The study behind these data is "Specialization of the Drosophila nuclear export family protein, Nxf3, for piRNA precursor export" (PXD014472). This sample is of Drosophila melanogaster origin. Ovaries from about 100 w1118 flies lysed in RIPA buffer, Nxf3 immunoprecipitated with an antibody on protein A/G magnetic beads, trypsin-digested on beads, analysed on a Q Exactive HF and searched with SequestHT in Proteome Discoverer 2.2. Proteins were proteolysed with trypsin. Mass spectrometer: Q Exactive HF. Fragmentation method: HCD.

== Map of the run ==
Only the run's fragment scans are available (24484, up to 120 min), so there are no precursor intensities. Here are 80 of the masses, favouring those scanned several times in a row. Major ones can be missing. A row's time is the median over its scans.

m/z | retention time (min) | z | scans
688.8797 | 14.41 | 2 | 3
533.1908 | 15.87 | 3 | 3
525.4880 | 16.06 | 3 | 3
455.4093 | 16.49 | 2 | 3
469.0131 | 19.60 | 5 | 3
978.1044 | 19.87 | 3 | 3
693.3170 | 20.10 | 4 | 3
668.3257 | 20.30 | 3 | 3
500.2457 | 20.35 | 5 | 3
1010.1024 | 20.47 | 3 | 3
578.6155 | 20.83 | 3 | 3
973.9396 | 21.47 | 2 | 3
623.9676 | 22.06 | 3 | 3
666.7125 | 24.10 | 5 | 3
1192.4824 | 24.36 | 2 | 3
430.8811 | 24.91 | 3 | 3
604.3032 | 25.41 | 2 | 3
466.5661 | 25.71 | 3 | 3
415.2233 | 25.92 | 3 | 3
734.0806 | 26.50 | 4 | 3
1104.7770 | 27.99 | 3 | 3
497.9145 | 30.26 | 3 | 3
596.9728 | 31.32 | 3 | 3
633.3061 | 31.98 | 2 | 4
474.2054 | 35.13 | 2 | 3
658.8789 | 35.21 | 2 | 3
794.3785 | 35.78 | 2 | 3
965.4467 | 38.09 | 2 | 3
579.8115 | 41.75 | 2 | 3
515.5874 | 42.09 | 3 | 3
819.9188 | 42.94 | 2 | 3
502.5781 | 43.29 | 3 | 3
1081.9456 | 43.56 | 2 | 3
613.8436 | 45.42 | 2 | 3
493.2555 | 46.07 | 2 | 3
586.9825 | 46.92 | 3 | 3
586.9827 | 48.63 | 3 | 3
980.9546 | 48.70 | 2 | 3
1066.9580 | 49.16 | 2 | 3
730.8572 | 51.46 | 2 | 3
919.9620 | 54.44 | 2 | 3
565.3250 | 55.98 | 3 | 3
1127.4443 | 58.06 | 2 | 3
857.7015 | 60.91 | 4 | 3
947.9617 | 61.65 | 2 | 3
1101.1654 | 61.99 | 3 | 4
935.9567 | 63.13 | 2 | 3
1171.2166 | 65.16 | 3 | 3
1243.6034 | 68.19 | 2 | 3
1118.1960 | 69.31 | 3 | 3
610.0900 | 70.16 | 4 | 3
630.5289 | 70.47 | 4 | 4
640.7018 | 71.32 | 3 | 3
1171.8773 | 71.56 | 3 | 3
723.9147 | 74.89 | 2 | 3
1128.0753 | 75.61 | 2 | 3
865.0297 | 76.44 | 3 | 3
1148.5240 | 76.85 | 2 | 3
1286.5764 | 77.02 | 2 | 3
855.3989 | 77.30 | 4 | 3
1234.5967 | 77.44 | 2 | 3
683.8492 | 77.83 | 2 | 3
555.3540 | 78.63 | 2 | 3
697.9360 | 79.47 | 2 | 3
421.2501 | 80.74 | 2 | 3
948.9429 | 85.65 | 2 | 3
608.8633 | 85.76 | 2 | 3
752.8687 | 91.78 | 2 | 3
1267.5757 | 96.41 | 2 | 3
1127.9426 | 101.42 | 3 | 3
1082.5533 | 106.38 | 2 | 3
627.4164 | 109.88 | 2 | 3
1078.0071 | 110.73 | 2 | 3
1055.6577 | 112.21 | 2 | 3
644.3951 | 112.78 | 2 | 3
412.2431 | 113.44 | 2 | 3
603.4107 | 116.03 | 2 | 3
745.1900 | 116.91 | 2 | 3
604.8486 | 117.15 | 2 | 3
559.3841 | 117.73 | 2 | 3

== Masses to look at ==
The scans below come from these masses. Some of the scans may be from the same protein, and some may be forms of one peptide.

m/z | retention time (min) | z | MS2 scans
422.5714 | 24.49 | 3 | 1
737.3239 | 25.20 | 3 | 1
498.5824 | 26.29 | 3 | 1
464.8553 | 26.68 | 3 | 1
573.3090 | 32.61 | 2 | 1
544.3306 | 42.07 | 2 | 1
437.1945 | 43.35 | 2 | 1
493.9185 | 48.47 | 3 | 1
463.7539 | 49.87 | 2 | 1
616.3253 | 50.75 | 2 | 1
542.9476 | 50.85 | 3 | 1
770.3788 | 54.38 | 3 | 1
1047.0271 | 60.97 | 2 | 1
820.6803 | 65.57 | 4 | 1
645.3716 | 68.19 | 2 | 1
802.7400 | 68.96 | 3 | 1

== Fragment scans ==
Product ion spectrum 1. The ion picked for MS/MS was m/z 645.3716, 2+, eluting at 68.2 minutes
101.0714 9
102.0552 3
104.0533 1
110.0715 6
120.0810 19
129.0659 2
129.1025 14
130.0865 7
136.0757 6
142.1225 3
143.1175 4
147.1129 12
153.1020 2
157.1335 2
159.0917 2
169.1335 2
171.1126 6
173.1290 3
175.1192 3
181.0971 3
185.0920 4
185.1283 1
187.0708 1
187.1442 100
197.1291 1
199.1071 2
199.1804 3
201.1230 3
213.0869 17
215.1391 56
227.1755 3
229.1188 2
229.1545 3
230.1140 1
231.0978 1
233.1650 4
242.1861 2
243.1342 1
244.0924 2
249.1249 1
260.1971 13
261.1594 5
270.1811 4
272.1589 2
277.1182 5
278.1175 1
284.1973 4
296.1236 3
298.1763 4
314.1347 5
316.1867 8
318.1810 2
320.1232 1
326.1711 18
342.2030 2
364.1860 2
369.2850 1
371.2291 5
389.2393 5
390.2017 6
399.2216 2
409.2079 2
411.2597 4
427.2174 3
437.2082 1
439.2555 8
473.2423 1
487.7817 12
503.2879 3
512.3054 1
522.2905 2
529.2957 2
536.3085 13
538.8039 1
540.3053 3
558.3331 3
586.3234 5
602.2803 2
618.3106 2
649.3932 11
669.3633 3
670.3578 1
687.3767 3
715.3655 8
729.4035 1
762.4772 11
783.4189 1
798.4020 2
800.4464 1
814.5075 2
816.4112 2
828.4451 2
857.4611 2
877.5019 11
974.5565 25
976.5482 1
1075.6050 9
Potential peptides:
#1 TLTPDILFELK 99%
Ions assigned: [(102.0552, "immonium E"), (120.0810, "immonium F"), (129.1025, "y1-H2O"), (130.0865, "y1-NH3"), (147.1129, "y1"), (171.1126, "int TP-CO"), (181.0971, "int TP-H2O"), (185.0920, "int PD-CO"), (187.1442, "a2"), (197.1291, "b2-H2O"), (199.1071, "int TP"), (199.1804, "int IL-CO"), (201.1230, "int DI-CO"), (213.0869, "int PD"), (215.1391, "b2"), (227.1755, "int IL"), (229.1188, "int DI"), (233.1650, "int LF-CO"), (242.1861, "y2-H2O"), (243.1342, "int EL"), (249.1249, "int FE-CO"), (260.1971, "y2"), (261.1594, "int LF"), (277.1182, "int FE"), (296.1236, "int TPD-H2O"), (298.1763, "b3-H2O"), (314.1347, "int TPD"), (316.1867, "b3"), (326.1711, "int PDI"), (342.2030, "int DIL"), (371.2291, "y3-H2O"), (389.2393, "y3"), (390.2017, "int LFE"), (427.2174, "int LTPD"), (439.2555, "y7^2+"), (487.7817, "y8^2+"), (503.2879, "int ILFE"), (529.2957, "y9-H2O^2+"), (536.3085, "y4"), (586.3234, "int PDILF"), (649.3932, "y5"), (715.3655, "int PDILFE"), (762.4772, "y6"), (877.5019, "y7"), (974.5565, "y8"), (1075.6050, "y9")]

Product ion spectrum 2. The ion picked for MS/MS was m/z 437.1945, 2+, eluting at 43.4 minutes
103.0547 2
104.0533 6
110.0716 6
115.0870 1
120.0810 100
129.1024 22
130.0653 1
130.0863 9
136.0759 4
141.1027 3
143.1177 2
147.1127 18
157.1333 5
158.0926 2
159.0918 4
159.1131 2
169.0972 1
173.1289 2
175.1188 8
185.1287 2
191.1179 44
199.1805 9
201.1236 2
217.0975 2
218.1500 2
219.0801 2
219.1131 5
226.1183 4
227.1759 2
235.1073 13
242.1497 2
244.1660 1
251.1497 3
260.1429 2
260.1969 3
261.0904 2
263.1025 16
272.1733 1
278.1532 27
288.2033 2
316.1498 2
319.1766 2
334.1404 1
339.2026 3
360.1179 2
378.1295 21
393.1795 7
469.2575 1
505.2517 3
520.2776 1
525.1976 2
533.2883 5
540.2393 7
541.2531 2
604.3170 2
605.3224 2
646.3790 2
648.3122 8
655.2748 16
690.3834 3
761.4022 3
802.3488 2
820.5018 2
Potential peptides:
#1 AFDFDMK 99%
Ions assigned: [(104.0533, "immonium M"), (120.0810, "immonium F"), (129.1024, "y1-H2O"), (130.0863, "y1-NH3"), (147.1127, "y1"), (191.1179, "a2"), (219.1131, "b2"), (235.1073, "int FD-CO"), (260.1429, "y2-H2O"), (263.1025, "int FD"), (278.1532, "y2"), (334.1404, "b3"), (378.1295, "int DFD"), (393.1795, "y3"), (525.1976, "int FDFD"), (655.2748, "y5"), (802.3488, "y6")]

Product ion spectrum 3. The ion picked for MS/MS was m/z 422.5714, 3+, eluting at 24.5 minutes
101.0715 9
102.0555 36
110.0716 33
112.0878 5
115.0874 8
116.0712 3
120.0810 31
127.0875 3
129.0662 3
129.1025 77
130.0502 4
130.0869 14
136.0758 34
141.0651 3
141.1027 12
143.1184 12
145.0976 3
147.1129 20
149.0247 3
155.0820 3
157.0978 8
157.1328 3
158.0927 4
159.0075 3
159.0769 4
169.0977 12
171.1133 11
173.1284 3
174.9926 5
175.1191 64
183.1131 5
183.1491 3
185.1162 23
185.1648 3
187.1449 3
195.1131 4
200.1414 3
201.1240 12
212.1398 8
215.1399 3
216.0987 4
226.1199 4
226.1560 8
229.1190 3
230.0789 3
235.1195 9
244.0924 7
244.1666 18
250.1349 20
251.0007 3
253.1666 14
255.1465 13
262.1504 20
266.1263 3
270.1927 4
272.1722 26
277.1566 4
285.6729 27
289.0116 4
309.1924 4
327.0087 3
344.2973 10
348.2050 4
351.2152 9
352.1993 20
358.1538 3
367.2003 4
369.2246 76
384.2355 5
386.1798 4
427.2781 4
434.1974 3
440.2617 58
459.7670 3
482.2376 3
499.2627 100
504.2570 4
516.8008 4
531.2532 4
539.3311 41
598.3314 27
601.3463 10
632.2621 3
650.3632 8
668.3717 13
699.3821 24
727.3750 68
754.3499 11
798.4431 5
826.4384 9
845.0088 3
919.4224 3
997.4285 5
Potential peptides:
#1 LRNDVEVAPPR 99%
Ions assigned: [(102.0555, "immonium E"), (112.0878, "immonium R-NH3"), (127.0875, "b2-NH3^2+"), (141.1027, "int AP-CO"), (143.1184, "int VA-CO"), (158.0927, "y1-NH3"), (169.0977, "int AP"), (171.1133, "int VA"), (175.1191, "y1"), (185.1162, "y3^2+"), (195.1131, "int PP"), (201.1240, "int VE-CO"), (229.1190, "int VE"), (230.0789, "int ND"), (250.1349, "b4^2+"), (253.1666, "b2-NH3"), (255.1465, "y2-NH3"), (270.1927, "b2"), (272.1722, "y2"), (351.2152, "y3-H2O"), (352.1993, "y3-NH3"), (369.2246, "y3"), (384.2355, "b3"), (386.1798, "int RND"), (440.2617, "y4"), (482.2376, "b4-NH3"), (499.2627, "b4"), (539.3311, "y5"), (598.3314, "b5"), (650.3632, "y6-H2O"), (668.3717, "y6"), (699.3821, "a6"), (727.3750, "b6"), (798.4431, "a7"), (826.4384, "b7")]

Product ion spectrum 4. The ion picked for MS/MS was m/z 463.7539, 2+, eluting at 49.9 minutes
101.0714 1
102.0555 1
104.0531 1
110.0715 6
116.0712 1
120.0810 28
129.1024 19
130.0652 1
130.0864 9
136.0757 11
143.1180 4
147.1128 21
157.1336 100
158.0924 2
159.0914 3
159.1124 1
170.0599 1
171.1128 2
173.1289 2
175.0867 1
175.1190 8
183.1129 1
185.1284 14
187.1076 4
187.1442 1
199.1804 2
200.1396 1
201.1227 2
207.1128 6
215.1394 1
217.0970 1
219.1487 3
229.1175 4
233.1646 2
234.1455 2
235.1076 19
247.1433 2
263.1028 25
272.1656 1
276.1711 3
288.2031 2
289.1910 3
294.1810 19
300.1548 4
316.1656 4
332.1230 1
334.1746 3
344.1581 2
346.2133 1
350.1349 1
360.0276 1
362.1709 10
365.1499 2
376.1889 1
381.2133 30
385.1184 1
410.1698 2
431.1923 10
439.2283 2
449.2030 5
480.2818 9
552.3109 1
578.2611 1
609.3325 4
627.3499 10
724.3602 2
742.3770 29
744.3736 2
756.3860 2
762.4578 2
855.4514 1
Potential peptides:
#1 AIDFVSFK 99%
Ions assigned: [(120.0810, "immonium F"), (129.1024, "y1-H2O"), (130.0864, "y1-NH3"), (147.1128, "y1"), (157.1336, "a2"), (159.1124, "int VS-CO"), (185.1284, "b2"), (187.1076, "int VS"), (201.1227, "int ID-CO"), (207.1128, "int SF-CO"), (217.0970, "int SF-H2O"), (219.1487, "int FV-CO"), (229.1175, "int ID"), (235.1076, "int SF"), (247.1433, "int FV"), (263.1028, "int DF"), (276.1711, "y2-H2O"), (294.1810, "y2"), (300.1548, "b3"), (316.1656, "int FVS-H2O"), (334.1746, "int FVS"), (362.1709, "int DFV"), (376.1889, "int IDF"), (381.2133, "y3"), (449.2030, "int DFVS"), (480.2818, "y4"), (627.3499, "y5"), (724.3602, "y6-H2O"), (742.3770, "y6")]

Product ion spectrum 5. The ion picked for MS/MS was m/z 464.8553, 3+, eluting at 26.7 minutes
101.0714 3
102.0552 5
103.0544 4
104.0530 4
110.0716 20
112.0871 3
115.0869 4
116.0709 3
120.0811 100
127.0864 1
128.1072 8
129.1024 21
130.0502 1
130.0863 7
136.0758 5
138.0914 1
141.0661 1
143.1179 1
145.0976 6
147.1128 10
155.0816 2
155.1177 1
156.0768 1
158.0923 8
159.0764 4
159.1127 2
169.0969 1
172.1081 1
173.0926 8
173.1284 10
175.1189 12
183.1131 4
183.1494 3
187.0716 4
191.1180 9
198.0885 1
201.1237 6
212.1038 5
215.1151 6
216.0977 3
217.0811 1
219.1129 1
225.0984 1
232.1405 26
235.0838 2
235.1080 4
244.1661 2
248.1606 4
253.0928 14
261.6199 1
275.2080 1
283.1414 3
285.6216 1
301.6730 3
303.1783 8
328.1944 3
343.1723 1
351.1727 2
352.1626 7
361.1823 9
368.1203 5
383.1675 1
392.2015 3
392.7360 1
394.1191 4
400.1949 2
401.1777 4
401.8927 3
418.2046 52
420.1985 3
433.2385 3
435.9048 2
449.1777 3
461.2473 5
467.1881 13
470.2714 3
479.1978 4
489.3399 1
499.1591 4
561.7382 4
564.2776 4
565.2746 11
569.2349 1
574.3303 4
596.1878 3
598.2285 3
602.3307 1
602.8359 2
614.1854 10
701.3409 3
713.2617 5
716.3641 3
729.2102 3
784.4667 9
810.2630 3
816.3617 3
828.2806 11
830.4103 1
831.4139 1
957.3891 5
Potential peptides:
#1 VDHDMDDFGEGR 99%
Ions assigned: [(102.0552, "immonium E"), (104.0530, "immonium M"), (110.0716, "immonium H"), (112.0871, "immonium R-NH3"), (120.0811, "immonium F"), (158.0923, "y1-NH3"), (159.0764, "int GE-CO"), (175.1189, "y1"), (187.0716, "int GE"), (215.1151, "y2-NH3"), (225.0984, "int DH-CO"), (232.1405, "y2"), (253.0928, "int DH"), (283.1414, "y5^2+"), (343.1723, "y3-H2O"), (352.1626, "b3"), (361.1823, "y3"), (368.1203, "int DHD"), (400.1949, "y4-H2O"), (401.1777, "y4-NH3"), (418.2046, "y4"), (449.1777, "b4-H2O"), (467.1881, "b4"), (499.1591, "int DHDM"), (565.2746, "y5"), (598.2285, "b5"), (713.2617, "b6"), (810.2630, "b7-H2O"), (828.2806, "b7")]

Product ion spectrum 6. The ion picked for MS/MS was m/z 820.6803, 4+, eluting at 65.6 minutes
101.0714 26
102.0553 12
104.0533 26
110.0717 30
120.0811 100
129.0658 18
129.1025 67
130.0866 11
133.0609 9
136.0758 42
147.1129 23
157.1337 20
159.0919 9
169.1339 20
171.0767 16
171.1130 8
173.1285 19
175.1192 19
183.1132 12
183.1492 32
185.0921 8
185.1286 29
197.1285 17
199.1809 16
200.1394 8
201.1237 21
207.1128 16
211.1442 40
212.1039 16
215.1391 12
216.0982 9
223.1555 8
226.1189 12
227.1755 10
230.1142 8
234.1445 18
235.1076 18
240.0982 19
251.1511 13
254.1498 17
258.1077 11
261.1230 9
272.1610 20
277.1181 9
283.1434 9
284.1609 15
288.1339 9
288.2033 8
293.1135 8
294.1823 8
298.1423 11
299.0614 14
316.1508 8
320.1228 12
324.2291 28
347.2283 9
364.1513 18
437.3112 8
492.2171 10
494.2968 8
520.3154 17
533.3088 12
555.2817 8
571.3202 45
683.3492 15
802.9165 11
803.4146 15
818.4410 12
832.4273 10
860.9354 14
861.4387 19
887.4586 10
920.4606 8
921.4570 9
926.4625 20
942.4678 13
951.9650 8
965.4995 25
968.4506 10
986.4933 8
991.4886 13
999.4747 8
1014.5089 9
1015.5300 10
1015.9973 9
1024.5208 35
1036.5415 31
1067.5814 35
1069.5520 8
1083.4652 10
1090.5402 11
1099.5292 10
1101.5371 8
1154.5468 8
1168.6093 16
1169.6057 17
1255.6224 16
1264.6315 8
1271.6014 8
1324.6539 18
Potential peptides:
#1 LSTPLLISFEMPVMGPNKPQPDHETPYIK 90%
Ions assigned: [(101.0714, "immonium Q"), (102.0553, "immonium E"), (104.0533, "immonium M"), (110.0717, "immonium H"), (120.0811, "immonium F"), (129.1025, "y1-H2O"), (130.0866, "y1-NH3"), (136.0758, "immonium Y"), (147.1129, "y1"), (173.1285, "a2"), (183.1132, "b2-H2O"), (201.1237, "b2"), (284.1609, "b3-H2O"), (324.2291, "int PLL"), (364.1513, "int SFE"), (437.3112, "int PLLI"), (494.2968, "b5-H2O"), (520.3154, "y4"), (555.2817, "y14^3+"), (683.3492, "y18^3+"), (832.4273, "y14^2+"), (860.9354, "y15^2+"), (861.4387, "y15^2+ 13C"), (887.4586, "y7"), (926.4625, "y16^2+"), (1015.5300, "y18-H2O^2+"), (1015.9973, "y18-NH3^2+"), (1024.5208, "y18^2+"), (1099.5292, "y9"), (1154.5468, "y20^2+"), (1271.6014, "y22^2+"), (1324.6539, "y11")]

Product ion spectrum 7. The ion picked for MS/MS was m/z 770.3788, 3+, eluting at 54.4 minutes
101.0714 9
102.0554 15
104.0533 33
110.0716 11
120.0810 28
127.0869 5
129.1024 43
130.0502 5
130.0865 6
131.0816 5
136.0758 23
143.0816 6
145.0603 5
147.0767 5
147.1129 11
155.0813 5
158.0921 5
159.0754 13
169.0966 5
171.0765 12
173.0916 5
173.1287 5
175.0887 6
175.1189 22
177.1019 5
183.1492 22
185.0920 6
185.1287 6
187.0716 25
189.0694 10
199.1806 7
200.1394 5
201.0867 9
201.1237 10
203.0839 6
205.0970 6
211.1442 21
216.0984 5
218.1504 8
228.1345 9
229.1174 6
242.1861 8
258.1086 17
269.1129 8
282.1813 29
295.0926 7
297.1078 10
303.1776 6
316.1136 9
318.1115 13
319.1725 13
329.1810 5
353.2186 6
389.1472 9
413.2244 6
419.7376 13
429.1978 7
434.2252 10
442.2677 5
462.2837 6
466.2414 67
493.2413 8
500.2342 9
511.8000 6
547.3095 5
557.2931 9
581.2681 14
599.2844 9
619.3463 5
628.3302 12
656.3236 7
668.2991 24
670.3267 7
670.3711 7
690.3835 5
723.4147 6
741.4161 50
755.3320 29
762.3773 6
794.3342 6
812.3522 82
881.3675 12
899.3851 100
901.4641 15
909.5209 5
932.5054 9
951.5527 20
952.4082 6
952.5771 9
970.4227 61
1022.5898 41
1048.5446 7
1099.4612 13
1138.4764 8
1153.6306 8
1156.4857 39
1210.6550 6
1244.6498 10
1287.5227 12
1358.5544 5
Potential peptides:
#1 LKAEDLAPLAMGEASGSSDFGSR 99%
Ions assigned: [(102.0554, "immonium E"), (104.0533, "immonium M"), (120.0810, "immonium F"), (131.0816, "int AS-CO"), (145.0603, "int SG"), (158.0921, "y1-NH3"), (159.0754, "int AS"), (169.0966, "int AP"), (173.0916, "int AE-CO"), (175.0887, "int AM-CO"), (175.1189, "y1"), (177.1019, "int FG-CO"), (183.1492, "int PL-CO"), (185.1287, "int LA"), (187.0716, "int GE"), (189.0694, "int MG"), (200.1394, "int KA"), (201.0867, "int AE"), (201.1237, "int DL-CO"), (203.0839, "int AM"), (205.0970, "int FG"), (211.1442, "int PL"), (216.0984, "int ASG"), (229.1174, "int DL"), (242.1861, "b2"), (258.1086, "int GEA"), (282.1813, "int LAP"), (316.1136, "int AED"), (318.1115, "int MGE"), (319.1725, "y3"), (329.1810, "int KAE"), (353.2186, "int APLA"), (389.1472, "int AMGE"), (413.2244, "int PLAM"), (419.7376, "b8^2+"), (429.1978, "int AEDL"), (442.2677, "b4"), (466.2414, "y4"), (511.8000, "b10^2+"), (557.2931, "b5"), (581.2681, "y5"), (599.2844, "int PLAMGE"), (668.2991, "y6"), (670.3711, "b6"), (741.4161, "b7"), (755.3320, "y7"), (812.3522, "y8"), (881.3675, "y9-H2O"), (899.3851, "y9"), (951.5527, "b9"), (952.4082, "y10-H2O"), (970.4227, "y10"), (1022.5898, "b10"), (1099.4612, "y11"), (1138.4764, "y12-H2O"), (1153.6306, "b11"), (1156.4857, "y12"), (1210.6550, "b12"), (1287.5227, "y13"), (1358.5544, "y14")]

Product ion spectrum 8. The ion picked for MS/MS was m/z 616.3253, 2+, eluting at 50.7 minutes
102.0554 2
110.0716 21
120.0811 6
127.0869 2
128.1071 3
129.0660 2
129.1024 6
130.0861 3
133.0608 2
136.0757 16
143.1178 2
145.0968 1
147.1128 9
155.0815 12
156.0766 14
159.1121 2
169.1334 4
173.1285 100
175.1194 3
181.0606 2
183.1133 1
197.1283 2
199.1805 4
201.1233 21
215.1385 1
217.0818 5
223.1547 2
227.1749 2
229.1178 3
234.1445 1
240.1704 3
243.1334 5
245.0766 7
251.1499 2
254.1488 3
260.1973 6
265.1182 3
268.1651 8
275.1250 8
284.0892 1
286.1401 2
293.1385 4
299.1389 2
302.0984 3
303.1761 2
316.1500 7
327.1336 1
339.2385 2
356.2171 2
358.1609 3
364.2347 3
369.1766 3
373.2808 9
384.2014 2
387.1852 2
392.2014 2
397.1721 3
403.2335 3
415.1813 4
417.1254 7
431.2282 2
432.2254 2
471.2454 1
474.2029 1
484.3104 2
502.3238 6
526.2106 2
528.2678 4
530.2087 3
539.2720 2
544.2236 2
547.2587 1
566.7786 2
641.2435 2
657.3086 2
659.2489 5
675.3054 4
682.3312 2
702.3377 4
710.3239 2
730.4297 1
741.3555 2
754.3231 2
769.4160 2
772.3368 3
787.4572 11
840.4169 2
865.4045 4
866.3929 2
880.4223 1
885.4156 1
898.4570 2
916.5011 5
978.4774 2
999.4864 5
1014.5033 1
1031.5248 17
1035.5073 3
Potential peptides:
#1 SLDEGDIELLK 99%
Ions assigned: [(102.0554, "immonium E"), (129.1024, "y1-H2O"), (130.0861, "y1-NH3"), (147.1128, "y1"), (173.1285, "a2"), (183.1133, "b2-H2O"), (199.1805, "int LL-CO"), (201.1233, "b2"), (215.1385, "int IE-CO"), (217.0818, "int DE-CO"), (227.1749, "int LL"), (229.1178, "int LD"), (243.1334, "int IE"), (245.0766, "int DE"), (260.1973, "y2"), (284.0892, "int DEG-H2O"), (286.1401, "int GDI"), (302.0984, "int DEG"), (316.1500, "b3"), (356.2171, "int IEL"), (358.1609, "int LDE"), (373.2808, "y3"), (415.1813, "int LDEG"), (417.1254, "int DEGD"), (471.2454, "int DIEL"), (484.3104, "y4-H2O"), (502.3238, "y4"), (730.4297, "y6"), (787.4572, "y7"), (916.5011, "y8"), (1014.5033, "y9-NH3"), (1031.5248, "y9")]

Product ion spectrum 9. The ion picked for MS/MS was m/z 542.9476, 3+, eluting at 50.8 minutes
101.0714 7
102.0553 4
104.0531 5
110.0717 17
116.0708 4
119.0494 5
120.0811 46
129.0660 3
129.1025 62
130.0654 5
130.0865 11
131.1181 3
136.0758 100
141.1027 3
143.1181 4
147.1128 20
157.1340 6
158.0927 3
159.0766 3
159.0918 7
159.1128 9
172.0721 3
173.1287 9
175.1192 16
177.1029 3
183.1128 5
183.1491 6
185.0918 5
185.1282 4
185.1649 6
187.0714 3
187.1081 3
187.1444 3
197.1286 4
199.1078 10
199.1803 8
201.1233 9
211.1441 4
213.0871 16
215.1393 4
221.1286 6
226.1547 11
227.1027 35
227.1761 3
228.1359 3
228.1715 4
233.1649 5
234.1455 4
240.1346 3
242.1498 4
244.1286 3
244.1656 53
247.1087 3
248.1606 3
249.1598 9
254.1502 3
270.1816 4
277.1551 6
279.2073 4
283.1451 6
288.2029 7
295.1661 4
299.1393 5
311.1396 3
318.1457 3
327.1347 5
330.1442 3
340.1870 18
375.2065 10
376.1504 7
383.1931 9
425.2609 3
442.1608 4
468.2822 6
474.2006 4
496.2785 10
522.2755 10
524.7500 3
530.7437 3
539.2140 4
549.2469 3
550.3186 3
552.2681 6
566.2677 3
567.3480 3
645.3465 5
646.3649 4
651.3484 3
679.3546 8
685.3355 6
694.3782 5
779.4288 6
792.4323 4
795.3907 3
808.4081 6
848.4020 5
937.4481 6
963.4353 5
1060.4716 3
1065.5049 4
Potential peptides:
#1 VKPEIPDYYFMPK 99%
Ions assigned: [(102.0553, "immonium E"), (104.0531, "immonium M"), (120.0811, "immonium F"), (129.1025, "y1-H2O"), (130.0865, "y1-NH3"), (136.0758, "immonium Y"), (147.1128, "y1"), (211.1441, "b2-NH3"), (226.1547, "y2-H2O"), (228.1715, "b2"), (244.1656, "y2"), (340.1870, "int PEI"), (375.2065, "y3"), (376.1504, "int PDY"), (442.1608, "int DYY"), (468.2822, "int KPEI"), (474.2006, "int YYF"), (522.2755, "y4"), (530.7437, "y8^2+"), (539.2140, "int PDYY"), (550.3186, "b5-NH3"), (552.2681, "int PEIPD"), (567.3480, "b5"), (685.3355, "y5"), (779.4288, "b7"), (848.4020, "y6"), (963.4353, "y7"), (1060.4716, "y8")]

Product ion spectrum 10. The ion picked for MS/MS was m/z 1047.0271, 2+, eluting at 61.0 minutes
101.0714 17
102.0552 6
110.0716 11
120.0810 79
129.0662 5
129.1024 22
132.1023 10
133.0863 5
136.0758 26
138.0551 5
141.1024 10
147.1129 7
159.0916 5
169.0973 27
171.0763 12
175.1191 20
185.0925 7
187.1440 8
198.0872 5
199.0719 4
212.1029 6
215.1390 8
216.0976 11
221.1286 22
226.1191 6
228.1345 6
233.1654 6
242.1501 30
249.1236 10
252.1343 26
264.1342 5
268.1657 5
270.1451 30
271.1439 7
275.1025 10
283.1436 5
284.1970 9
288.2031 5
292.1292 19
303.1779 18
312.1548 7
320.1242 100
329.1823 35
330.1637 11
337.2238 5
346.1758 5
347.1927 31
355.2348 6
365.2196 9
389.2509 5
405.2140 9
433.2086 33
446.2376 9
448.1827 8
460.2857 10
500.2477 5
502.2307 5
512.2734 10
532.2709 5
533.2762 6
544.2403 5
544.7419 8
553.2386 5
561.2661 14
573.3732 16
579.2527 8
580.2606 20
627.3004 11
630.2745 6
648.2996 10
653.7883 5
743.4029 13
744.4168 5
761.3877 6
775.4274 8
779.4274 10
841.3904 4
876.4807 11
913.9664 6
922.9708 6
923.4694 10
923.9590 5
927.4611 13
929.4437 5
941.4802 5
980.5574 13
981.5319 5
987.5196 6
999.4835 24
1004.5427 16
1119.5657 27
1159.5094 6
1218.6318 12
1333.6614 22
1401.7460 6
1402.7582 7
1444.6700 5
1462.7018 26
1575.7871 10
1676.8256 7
Potential peptides:
#1 TFPATIEDVDQTSDLATLR 99%
Ions assigned: [(101.0714, "immonium Q"), (102.0552, "immonium E"), (120.0810, "immonium F"), (175.1191, "y1"), (221.1286, "a2"), (249.1236, "b2"), (252.1343, "int PAT-H2O"), (270.1451, "int PAT"), (288.2031, "y2"), (346.1758, "b3"), (389.2509, "y3"), (460.2857, "y4"), (500.2477, "b5-H2O"), (512.2734, "int PATIE"), (573.3732, "y5"), (627.3004, "int PATIED"), (775.4274, "y7"), (876.4807, "y8"), (913.9664, "y17-H2O^2+"), (922.9708, "y17^2+"), (923.4694, "y17^2+ 13C"), (987.5196, "y9-NH3"), (1004.5427, "y9"), (1119.5657, "y10"), (1218.6318, "y11"), (1333.6614, "y12"), (1462.7018, "y13"), (1575.7871, "y14"), (1676.8256, "y15")]

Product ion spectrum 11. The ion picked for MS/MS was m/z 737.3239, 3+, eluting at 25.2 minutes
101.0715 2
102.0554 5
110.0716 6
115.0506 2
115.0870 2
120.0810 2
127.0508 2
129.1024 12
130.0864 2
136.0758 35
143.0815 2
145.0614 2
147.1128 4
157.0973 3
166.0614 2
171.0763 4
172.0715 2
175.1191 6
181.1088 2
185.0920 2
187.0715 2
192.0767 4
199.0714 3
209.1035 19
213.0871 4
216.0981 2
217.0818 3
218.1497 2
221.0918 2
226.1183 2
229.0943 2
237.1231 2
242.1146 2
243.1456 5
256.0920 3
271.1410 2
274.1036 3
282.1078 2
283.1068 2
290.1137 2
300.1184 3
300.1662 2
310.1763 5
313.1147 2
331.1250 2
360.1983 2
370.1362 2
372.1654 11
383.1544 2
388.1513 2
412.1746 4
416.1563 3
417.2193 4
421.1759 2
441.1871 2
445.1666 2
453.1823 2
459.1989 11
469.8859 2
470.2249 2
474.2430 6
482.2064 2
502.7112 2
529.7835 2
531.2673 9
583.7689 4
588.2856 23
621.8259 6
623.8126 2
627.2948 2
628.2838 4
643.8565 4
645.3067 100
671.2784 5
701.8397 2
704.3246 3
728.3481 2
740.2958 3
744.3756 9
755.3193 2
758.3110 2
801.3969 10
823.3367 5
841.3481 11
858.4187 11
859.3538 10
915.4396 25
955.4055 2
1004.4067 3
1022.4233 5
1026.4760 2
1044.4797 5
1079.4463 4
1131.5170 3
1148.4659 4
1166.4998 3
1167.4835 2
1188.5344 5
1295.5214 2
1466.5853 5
Potential peptides:
#1 AHYSPDSTYGSEGGGVGGGGGGGAR 99%
Ions assigned: [(102.0554, "immonium E"), (110.0716, "immonium H"), (115.0506, "int GG"), (127.0508, "int GS-H2O"), (129.1024, "int GV-CO"), (136.0758, "immonium Y"), (145.0614, "int GS"), (157.0973, "int GV"), (172.0715, "int GGG"), (175.1191, "y1"), (181.1088, "a2"), (185.0920, "int SP"), (187.0715, "int EG"), (199.0714, "int SE-H2O"), (209.1035, "b2"), (213.0871, "int PD"), (217.0818, "int SE"), (221.0918, "int YG"), (229.0943, "int GGGG"), (256.0920, "int GSE-H2O"), (271.1410, "int GGGV"), (274.1036, "int GSE"), (282.1078, "int SPD-H2O"), (300.1184, "int SPD"), (331.1250, "int GSEG"), (360.1983, "y4"), (372.1654, "b3"), (417.2193, "y5"), (421.1759, "b8-H2O^2+"), (441.1871, "b4-H2O"), (459.1989, "b4"), (474.2430, "y6"), (502.7112, "b9-H2O^2+"), (531.2673, "y7"), (588.2856, "y8"), (628.2838, "y9-NH3"), (645.3067, "y9"), (671.2784, "b6"), (740.2958, "b7-H2O"), (744.3756, "y10"), (758.3110, "b7"), (801.3969, "y11"), (841.3481, "b8-H2O"), (858.4187, "y12"), (859.3538, "b8"), (915.4396, "y13"), (1004.4067, "b9-H2O"), (1022.4233, "b9"), (1026.4760, "y14-H2O"), (1044.4797, "y14"), (1079.4463, "b10"), (1131.5170, "y15"), (1148.4659, "b11-H2O"), (1188.5344, "y16"), (1295.5214, "b12"), (1466.5853, "b15")]

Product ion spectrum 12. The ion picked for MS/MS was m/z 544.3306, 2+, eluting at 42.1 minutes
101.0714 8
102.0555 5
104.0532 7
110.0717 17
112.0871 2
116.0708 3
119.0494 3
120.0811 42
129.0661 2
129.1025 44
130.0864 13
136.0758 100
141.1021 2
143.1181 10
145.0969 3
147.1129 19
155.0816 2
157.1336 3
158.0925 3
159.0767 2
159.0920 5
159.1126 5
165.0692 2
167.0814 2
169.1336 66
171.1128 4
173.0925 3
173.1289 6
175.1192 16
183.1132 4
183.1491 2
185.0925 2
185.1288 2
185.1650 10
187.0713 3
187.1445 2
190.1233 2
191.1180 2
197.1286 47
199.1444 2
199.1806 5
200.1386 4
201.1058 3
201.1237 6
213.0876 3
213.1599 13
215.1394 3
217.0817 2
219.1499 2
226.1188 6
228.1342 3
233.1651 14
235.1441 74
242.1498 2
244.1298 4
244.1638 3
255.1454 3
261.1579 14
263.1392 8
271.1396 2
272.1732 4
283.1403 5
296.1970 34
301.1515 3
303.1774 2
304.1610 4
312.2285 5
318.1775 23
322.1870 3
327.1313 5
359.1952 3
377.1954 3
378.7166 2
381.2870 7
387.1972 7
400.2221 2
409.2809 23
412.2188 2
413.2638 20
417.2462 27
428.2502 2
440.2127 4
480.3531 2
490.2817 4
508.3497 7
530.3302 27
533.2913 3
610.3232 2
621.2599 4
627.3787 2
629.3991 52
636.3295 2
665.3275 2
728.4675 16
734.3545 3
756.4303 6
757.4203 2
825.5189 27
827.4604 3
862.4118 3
Potential peptides:
#1 YVPVVLVGNK 99%
Ions assigned: [(129.1025, "y1-H2O"), (130.0864, "y1-NH3"), (136.0758, "immonium Y"), (147.1129, "y1"), (169.1336, "int VP-CO"), (185.1650, "int VL-CO"), (197.1286, "int VP"), (199.1444, "int VV"), (213.1599, "int VL"), (235.1441, "a2"), (244.1298, "y2-NH3"), (261.1579, "y2"), (263.1392, "b2"), (271.1396, "int VGN"), (296.1970, "int VPV"), (301.1515, "y3-NH3"), (312.2285, "int VVL"), (318.1775, "y3"), (400.2221, "y4-NH3"), (409.2809, "int PVVL"), (413.2638, "y8^2+"), (417.2462, "y4"), (508.3497, "int PVVLV"), (530.3302, "y5"), (629.3991, "y6"), (728.4675, "y7"), (825.5189, "y8")]

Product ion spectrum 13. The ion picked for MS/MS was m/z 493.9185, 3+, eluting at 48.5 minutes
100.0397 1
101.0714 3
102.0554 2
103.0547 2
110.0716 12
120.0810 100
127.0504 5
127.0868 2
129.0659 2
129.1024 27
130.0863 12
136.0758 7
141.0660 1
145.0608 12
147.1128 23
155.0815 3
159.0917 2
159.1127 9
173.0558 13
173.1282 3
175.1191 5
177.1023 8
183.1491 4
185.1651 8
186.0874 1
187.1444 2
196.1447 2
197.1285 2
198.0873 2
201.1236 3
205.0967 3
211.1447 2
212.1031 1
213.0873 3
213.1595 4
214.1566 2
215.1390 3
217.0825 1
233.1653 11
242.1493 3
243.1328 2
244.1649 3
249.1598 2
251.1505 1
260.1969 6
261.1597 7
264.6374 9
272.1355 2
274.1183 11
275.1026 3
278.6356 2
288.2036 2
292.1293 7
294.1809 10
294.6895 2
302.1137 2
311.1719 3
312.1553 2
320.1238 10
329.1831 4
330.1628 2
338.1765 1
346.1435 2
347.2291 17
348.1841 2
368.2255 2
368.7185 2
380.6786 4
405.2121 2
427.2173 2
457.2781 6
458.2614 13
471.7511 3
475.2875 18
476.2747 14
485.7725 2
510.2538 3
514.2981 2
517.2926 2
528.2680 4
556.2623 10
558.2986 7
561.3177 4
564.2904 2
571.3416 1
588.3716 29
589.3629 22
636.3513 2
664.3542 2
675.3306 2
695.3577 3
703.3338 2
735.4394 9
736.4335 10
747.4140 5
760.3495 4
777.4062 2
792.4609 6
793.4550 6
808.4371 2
Potential peptides:
#1 DRFHFGPITDFK 99%
Ions assigned: [(110.0716, "immonium H"), (120.0810, "immonium F"), (129.1024, "y1-H2O"), (130.0863, "y1-NH3"), (147.1128, "y1"), (272.1355, "b2"), (278.6356, "b4^2+"), (294.1809, "y2"), (312.1553, "int ITD-H2O"), (330.1628, "int ITD"), (380.6786, "b6^2+"), (427.2173, "int PITD"), (510.2538, "y4"), (528.2680, "a4"), (556.2623, "b4"), (675.3306, "a5"), (703.3338, "b5"), (760.3495, "b6"), (777.4062, "y7")]

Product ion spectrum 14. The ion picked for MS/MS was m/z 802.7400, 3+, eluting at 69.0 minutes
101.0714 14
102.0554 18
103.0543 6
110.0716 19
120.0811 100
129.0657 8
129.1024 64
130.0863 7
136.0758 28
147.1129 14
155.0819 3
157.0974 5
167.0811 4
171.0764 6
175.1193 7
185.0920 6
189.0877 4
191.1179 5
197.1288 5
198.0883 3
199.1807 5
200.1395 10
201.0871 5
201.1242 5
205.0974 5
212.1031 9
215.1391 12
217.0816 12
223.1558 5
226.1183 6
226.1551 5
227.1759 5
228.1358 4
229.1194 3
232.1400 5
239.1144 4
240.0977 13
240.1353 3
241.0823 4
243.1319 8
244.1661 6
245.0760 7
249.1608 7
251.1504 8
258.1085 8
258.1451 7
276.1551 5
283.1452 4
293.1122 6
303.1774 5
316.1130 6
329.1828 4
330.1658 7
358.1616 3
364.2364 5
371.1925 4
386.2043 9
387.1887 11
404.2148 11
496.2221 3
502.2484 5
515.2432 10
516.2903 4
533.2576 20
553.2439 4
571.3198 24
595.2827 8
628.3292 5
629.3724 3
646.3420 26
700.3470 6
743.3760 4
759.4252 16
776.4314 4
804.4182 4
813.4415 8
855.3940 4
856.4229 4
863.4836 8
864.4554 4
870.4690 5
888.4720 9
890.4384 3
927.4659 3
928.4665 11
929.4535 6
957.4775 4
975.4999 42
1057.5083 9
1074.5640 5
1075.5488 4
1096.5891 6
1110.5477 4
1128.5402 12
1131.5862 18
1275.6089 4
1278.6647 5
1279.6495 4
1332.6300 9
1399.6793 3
Potential peptides:
#1 AKELEELDEAFGVSEILEQEK 99%
Ions assigned: [(101.0714, "immonium Q"), (102.0554, "immonium E"), (120.0811, "immonium F"), (129.1024, "y1-H2O"), (130.0863, "y1-NH3"), (147.1129, "y1"), (157.0974, "int GV"), (189.0877, "int SE-CO"), (199.1807, "int IL-CO"), (200.1395, "b2"), (201.0871, "int EA"), (201.1242, "int LD-CO"), (205.0974, "int FG"), (215.1391, "int EL-CO"), (217.0816, "int SE"), (227.1759, "int IL"), (229.1194, "int LD"), (240.0977, "int EQ-H2O"), (243.1319, "int EL"), (245.0760, "int DE"), (258.1085, "int EQ"), (258.1451, "y2-H2O"), (276.1551, "y2"), (316.1130, "int DEA"), (329.1828, "b3"), (330.1658, "int SEI"), (358.1616, "int ELD"), (371.1925, "int LEQ"), (386.2043, "y3-H2O"), (387.1887, "y3-NH3"), (404.2148, "y3"), (515.2432, "y4-H2O"), (533.2576, "y4"), (628.3292, "y5-H2O"), (646.3420, "y5"), (700.3470, "b6"), (759.4252, "y6"), (813.4415, "b7"), (870.4690, "y7-H2O"), (888.4720, "y7"), (928.4665, "b8"), (957.4775, "y8-H2O"), (975.4999, "y8"), (1057.5083, "b9"), (1074.5640, "y9"), (1110.5477, "b10-H2O"), (1128.5402, "b10"), (1131.5862, "y10"), (1275.6089, "b11"), (1278.6647, "y11"), (1332.6300, "b12")]

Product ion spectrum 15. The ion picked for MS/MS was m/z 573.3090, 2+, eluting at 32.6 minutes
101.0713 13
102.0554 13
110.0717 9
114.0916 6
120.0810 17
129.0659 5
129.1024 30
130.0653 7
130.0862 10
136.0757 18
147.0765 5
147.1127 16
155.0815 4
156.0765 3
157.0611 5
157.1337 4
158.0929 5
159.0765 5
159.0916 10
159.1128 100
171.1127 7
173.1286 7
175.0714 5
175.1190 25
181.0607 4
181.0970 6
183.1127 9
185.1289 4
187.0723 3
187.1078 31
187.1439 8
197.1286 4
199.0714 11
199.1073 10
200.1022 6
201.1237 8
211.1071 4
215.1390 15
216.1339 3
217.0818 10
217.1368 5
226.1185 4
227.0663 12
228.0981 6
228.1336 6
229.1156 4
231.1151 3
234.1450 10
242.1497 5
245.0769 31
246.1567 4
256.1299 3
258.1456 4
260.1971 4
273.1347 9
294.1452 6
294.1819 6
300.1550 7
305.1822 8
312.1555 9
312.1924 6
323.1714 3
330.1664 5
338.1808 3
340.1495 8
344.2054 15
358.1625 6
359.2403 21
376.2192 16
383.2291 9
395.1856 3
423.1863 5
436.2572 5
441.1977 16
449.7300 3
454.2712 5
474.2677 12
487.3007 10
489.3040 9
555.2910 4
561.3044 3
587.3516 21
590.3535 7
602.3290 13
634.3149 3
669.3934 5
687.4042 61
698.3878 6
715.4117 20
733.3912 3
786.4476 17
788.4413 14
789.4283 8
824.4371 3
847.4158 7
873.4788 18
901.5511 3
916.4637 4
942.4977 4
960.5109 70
Potential peptides:
#1 EDLTPTIAASK 99%
Ions assigned: [(102.0554, "a1"), (129.1024, "y1-H2O"), (130.0862, "y1-NH3"), (147.1127, "y1"), (216.1339, "y2-H2O"), (217.0818, "a2"), (227.0663, "b2-H2O"), (234.1450, "y2"), (245.0769, "b2"), (294.1819, "int LTP-H2O"), (300.1550, "int TPT"), (305.1822, "y3"), (312.1924, "int LTP"), (330.1664, "a3"), (340.1495, "b3-H2O"), (344.2054, "y7^2+"), (358.1625, "b3"), (376.2192, "y4"), (383.2291, "int PTIA"), (441.1977, "b4-H2O"), (489.3040, "y5"), (590.3535, "y6"), (669.3934, "y7-H2O"), (687.4042, "y7")]

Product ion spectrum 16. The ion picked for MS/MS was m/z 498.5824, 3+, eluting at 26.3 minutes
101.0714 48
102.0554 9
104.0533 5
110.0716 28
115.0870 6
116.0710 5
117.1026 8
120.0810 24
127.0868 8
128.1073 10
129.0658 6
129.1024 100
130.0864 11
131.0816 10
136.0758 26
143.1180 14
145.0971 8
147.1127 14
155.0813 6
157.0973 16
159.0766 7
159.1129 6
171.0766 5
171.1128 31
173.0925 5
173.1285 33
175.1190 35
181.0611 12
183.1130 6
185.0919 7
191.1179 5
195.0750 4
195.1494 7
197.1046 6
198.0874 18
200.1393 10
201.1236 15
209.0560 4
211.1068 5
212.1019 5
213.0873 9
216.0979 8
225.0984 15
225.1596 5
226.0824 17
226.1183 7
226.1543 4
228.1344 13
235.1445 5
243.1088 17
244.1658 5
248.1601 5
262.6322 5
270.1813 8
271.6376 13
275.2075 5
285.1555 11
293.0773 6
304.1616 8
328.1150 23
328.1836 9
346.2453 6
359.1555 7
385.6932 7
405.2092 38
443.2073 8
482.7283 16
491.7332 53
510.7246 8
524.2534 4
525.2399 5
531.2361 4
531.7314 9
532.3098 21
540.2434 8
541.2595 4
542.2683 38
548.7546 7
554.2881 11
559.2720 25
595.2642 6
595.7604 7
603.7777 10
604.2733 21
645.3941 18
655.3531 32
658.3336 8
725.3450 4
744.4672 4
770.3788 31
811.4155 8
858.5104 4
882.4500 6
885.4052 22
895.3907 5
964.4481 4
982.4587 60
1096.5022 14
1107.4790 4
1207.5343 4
Potential peptides:
#1 LGVQNPDDLHTER 99%
Ions assigned: [(101.0714, "immonium Q"), (102.0554, "immonium E"), (110.0716, "immonium H"), (143.1180, "a2"), (171.1128, "b2"), (175.1190, "y1"), (262.6322, "y4-H2O^2+"), (270.1813, "b3"), (271.6376, "y4^2+"), (285.1555, "int GVQ"), (304.1616, "y2"), (328.1150, "int PDD"), (328.1836, "y5^2+"), (385.6932, "y6^2+"), (405.2092, "y3"), (443.2073, "y7^2+"), (482.7283, "y8-H2O^2+"), (491.7332, "y8^2+"), (524.2534, "y4-H2O"), (525.2399, "y4-NH3"), (540.2434, "y9-NH3^2+"), (542.2683, "y4"), (548.7546, "y9^2+"), (603.7777, "y10-H2O^2+"), (604.2733, "y10-NH3^2+"), (655.3531, "y5"), (770.3788, "y6"), (885.4052, "y7"), (964.4481, "y8-H2O"), (982.4587, "y8"), (1096.5022, "y9"), (1207.5343, "y10-NH3")]

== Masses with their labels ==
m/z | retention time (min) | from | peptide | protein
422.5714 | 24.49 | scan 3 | LRNDVEVAPPR | Sec16
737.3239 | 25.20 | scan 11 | AHYSPDSTYGSEGGGVGGGGGGGAR | BicC
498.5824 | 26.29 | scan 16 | LGVQNPDDLHTER | BicC
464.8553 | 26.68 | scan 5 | VDHDMDDFGEGR | LD23187p (Q95TU2)
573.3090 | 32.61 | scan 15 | EDLTPTIAASK | HtrA2
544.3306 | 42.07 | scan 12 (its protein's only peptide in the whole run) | YVPVVLVGNK | Rheb (rests on one peptide)
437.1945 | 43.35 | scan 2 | AFDFDMK | BicC
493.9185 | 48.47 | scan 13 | DRFHFGPITDFK | LD23187p (Q95TU2)
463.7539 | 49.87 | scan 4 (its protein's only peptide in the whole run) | AIDFVSFK | Ank2 (rests on one peptide)
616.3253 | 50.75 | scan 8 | SLDEGDIELLK | Rpt1
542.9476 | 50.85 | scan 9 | VKPEIPDYYFMPK | BicC
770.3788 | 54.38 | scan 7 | LKAEDLAPLAMGEASGSSDFGSR | LD23187p (Q95TU2)
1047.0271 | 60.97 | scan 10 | TFPATIEDVDQTSDLATLR | HtrA2
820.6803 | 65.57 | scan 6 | LSTPLLISFEMPVMGPNKPQPDHETPYIK | BicC
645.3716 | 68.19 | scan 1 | TLTPDILFELK | HtrA2
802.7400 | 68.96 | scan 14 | AKELEELDEAFGVSEILEQEK | LD23187p (Q95TU2)

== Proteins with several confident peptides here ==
- Scans 1, 10 and 15: 3 peptides of Serine protease HTRA2, mitochondrial (HtrA2, Q9VFJ3). These scans cover residues 85-95, 176-194 and 331-341 of its 422 residues.
- Scans 2, 6, 9, 11 and 16: 5 peptides of Protein bicaudal C (BicC, Q24009). These scans cover residues 77-89, 241-269, 465-477, 636-660 and 713-719 of its 905 residues.
- Scans 5, 7, 13 and 14: 4 peptides of LD23187p (Dmel\CG6686, Q95TU2). These scans cover residues 407-427, 445-456, 604-626 and 853-864 of its 970 residues.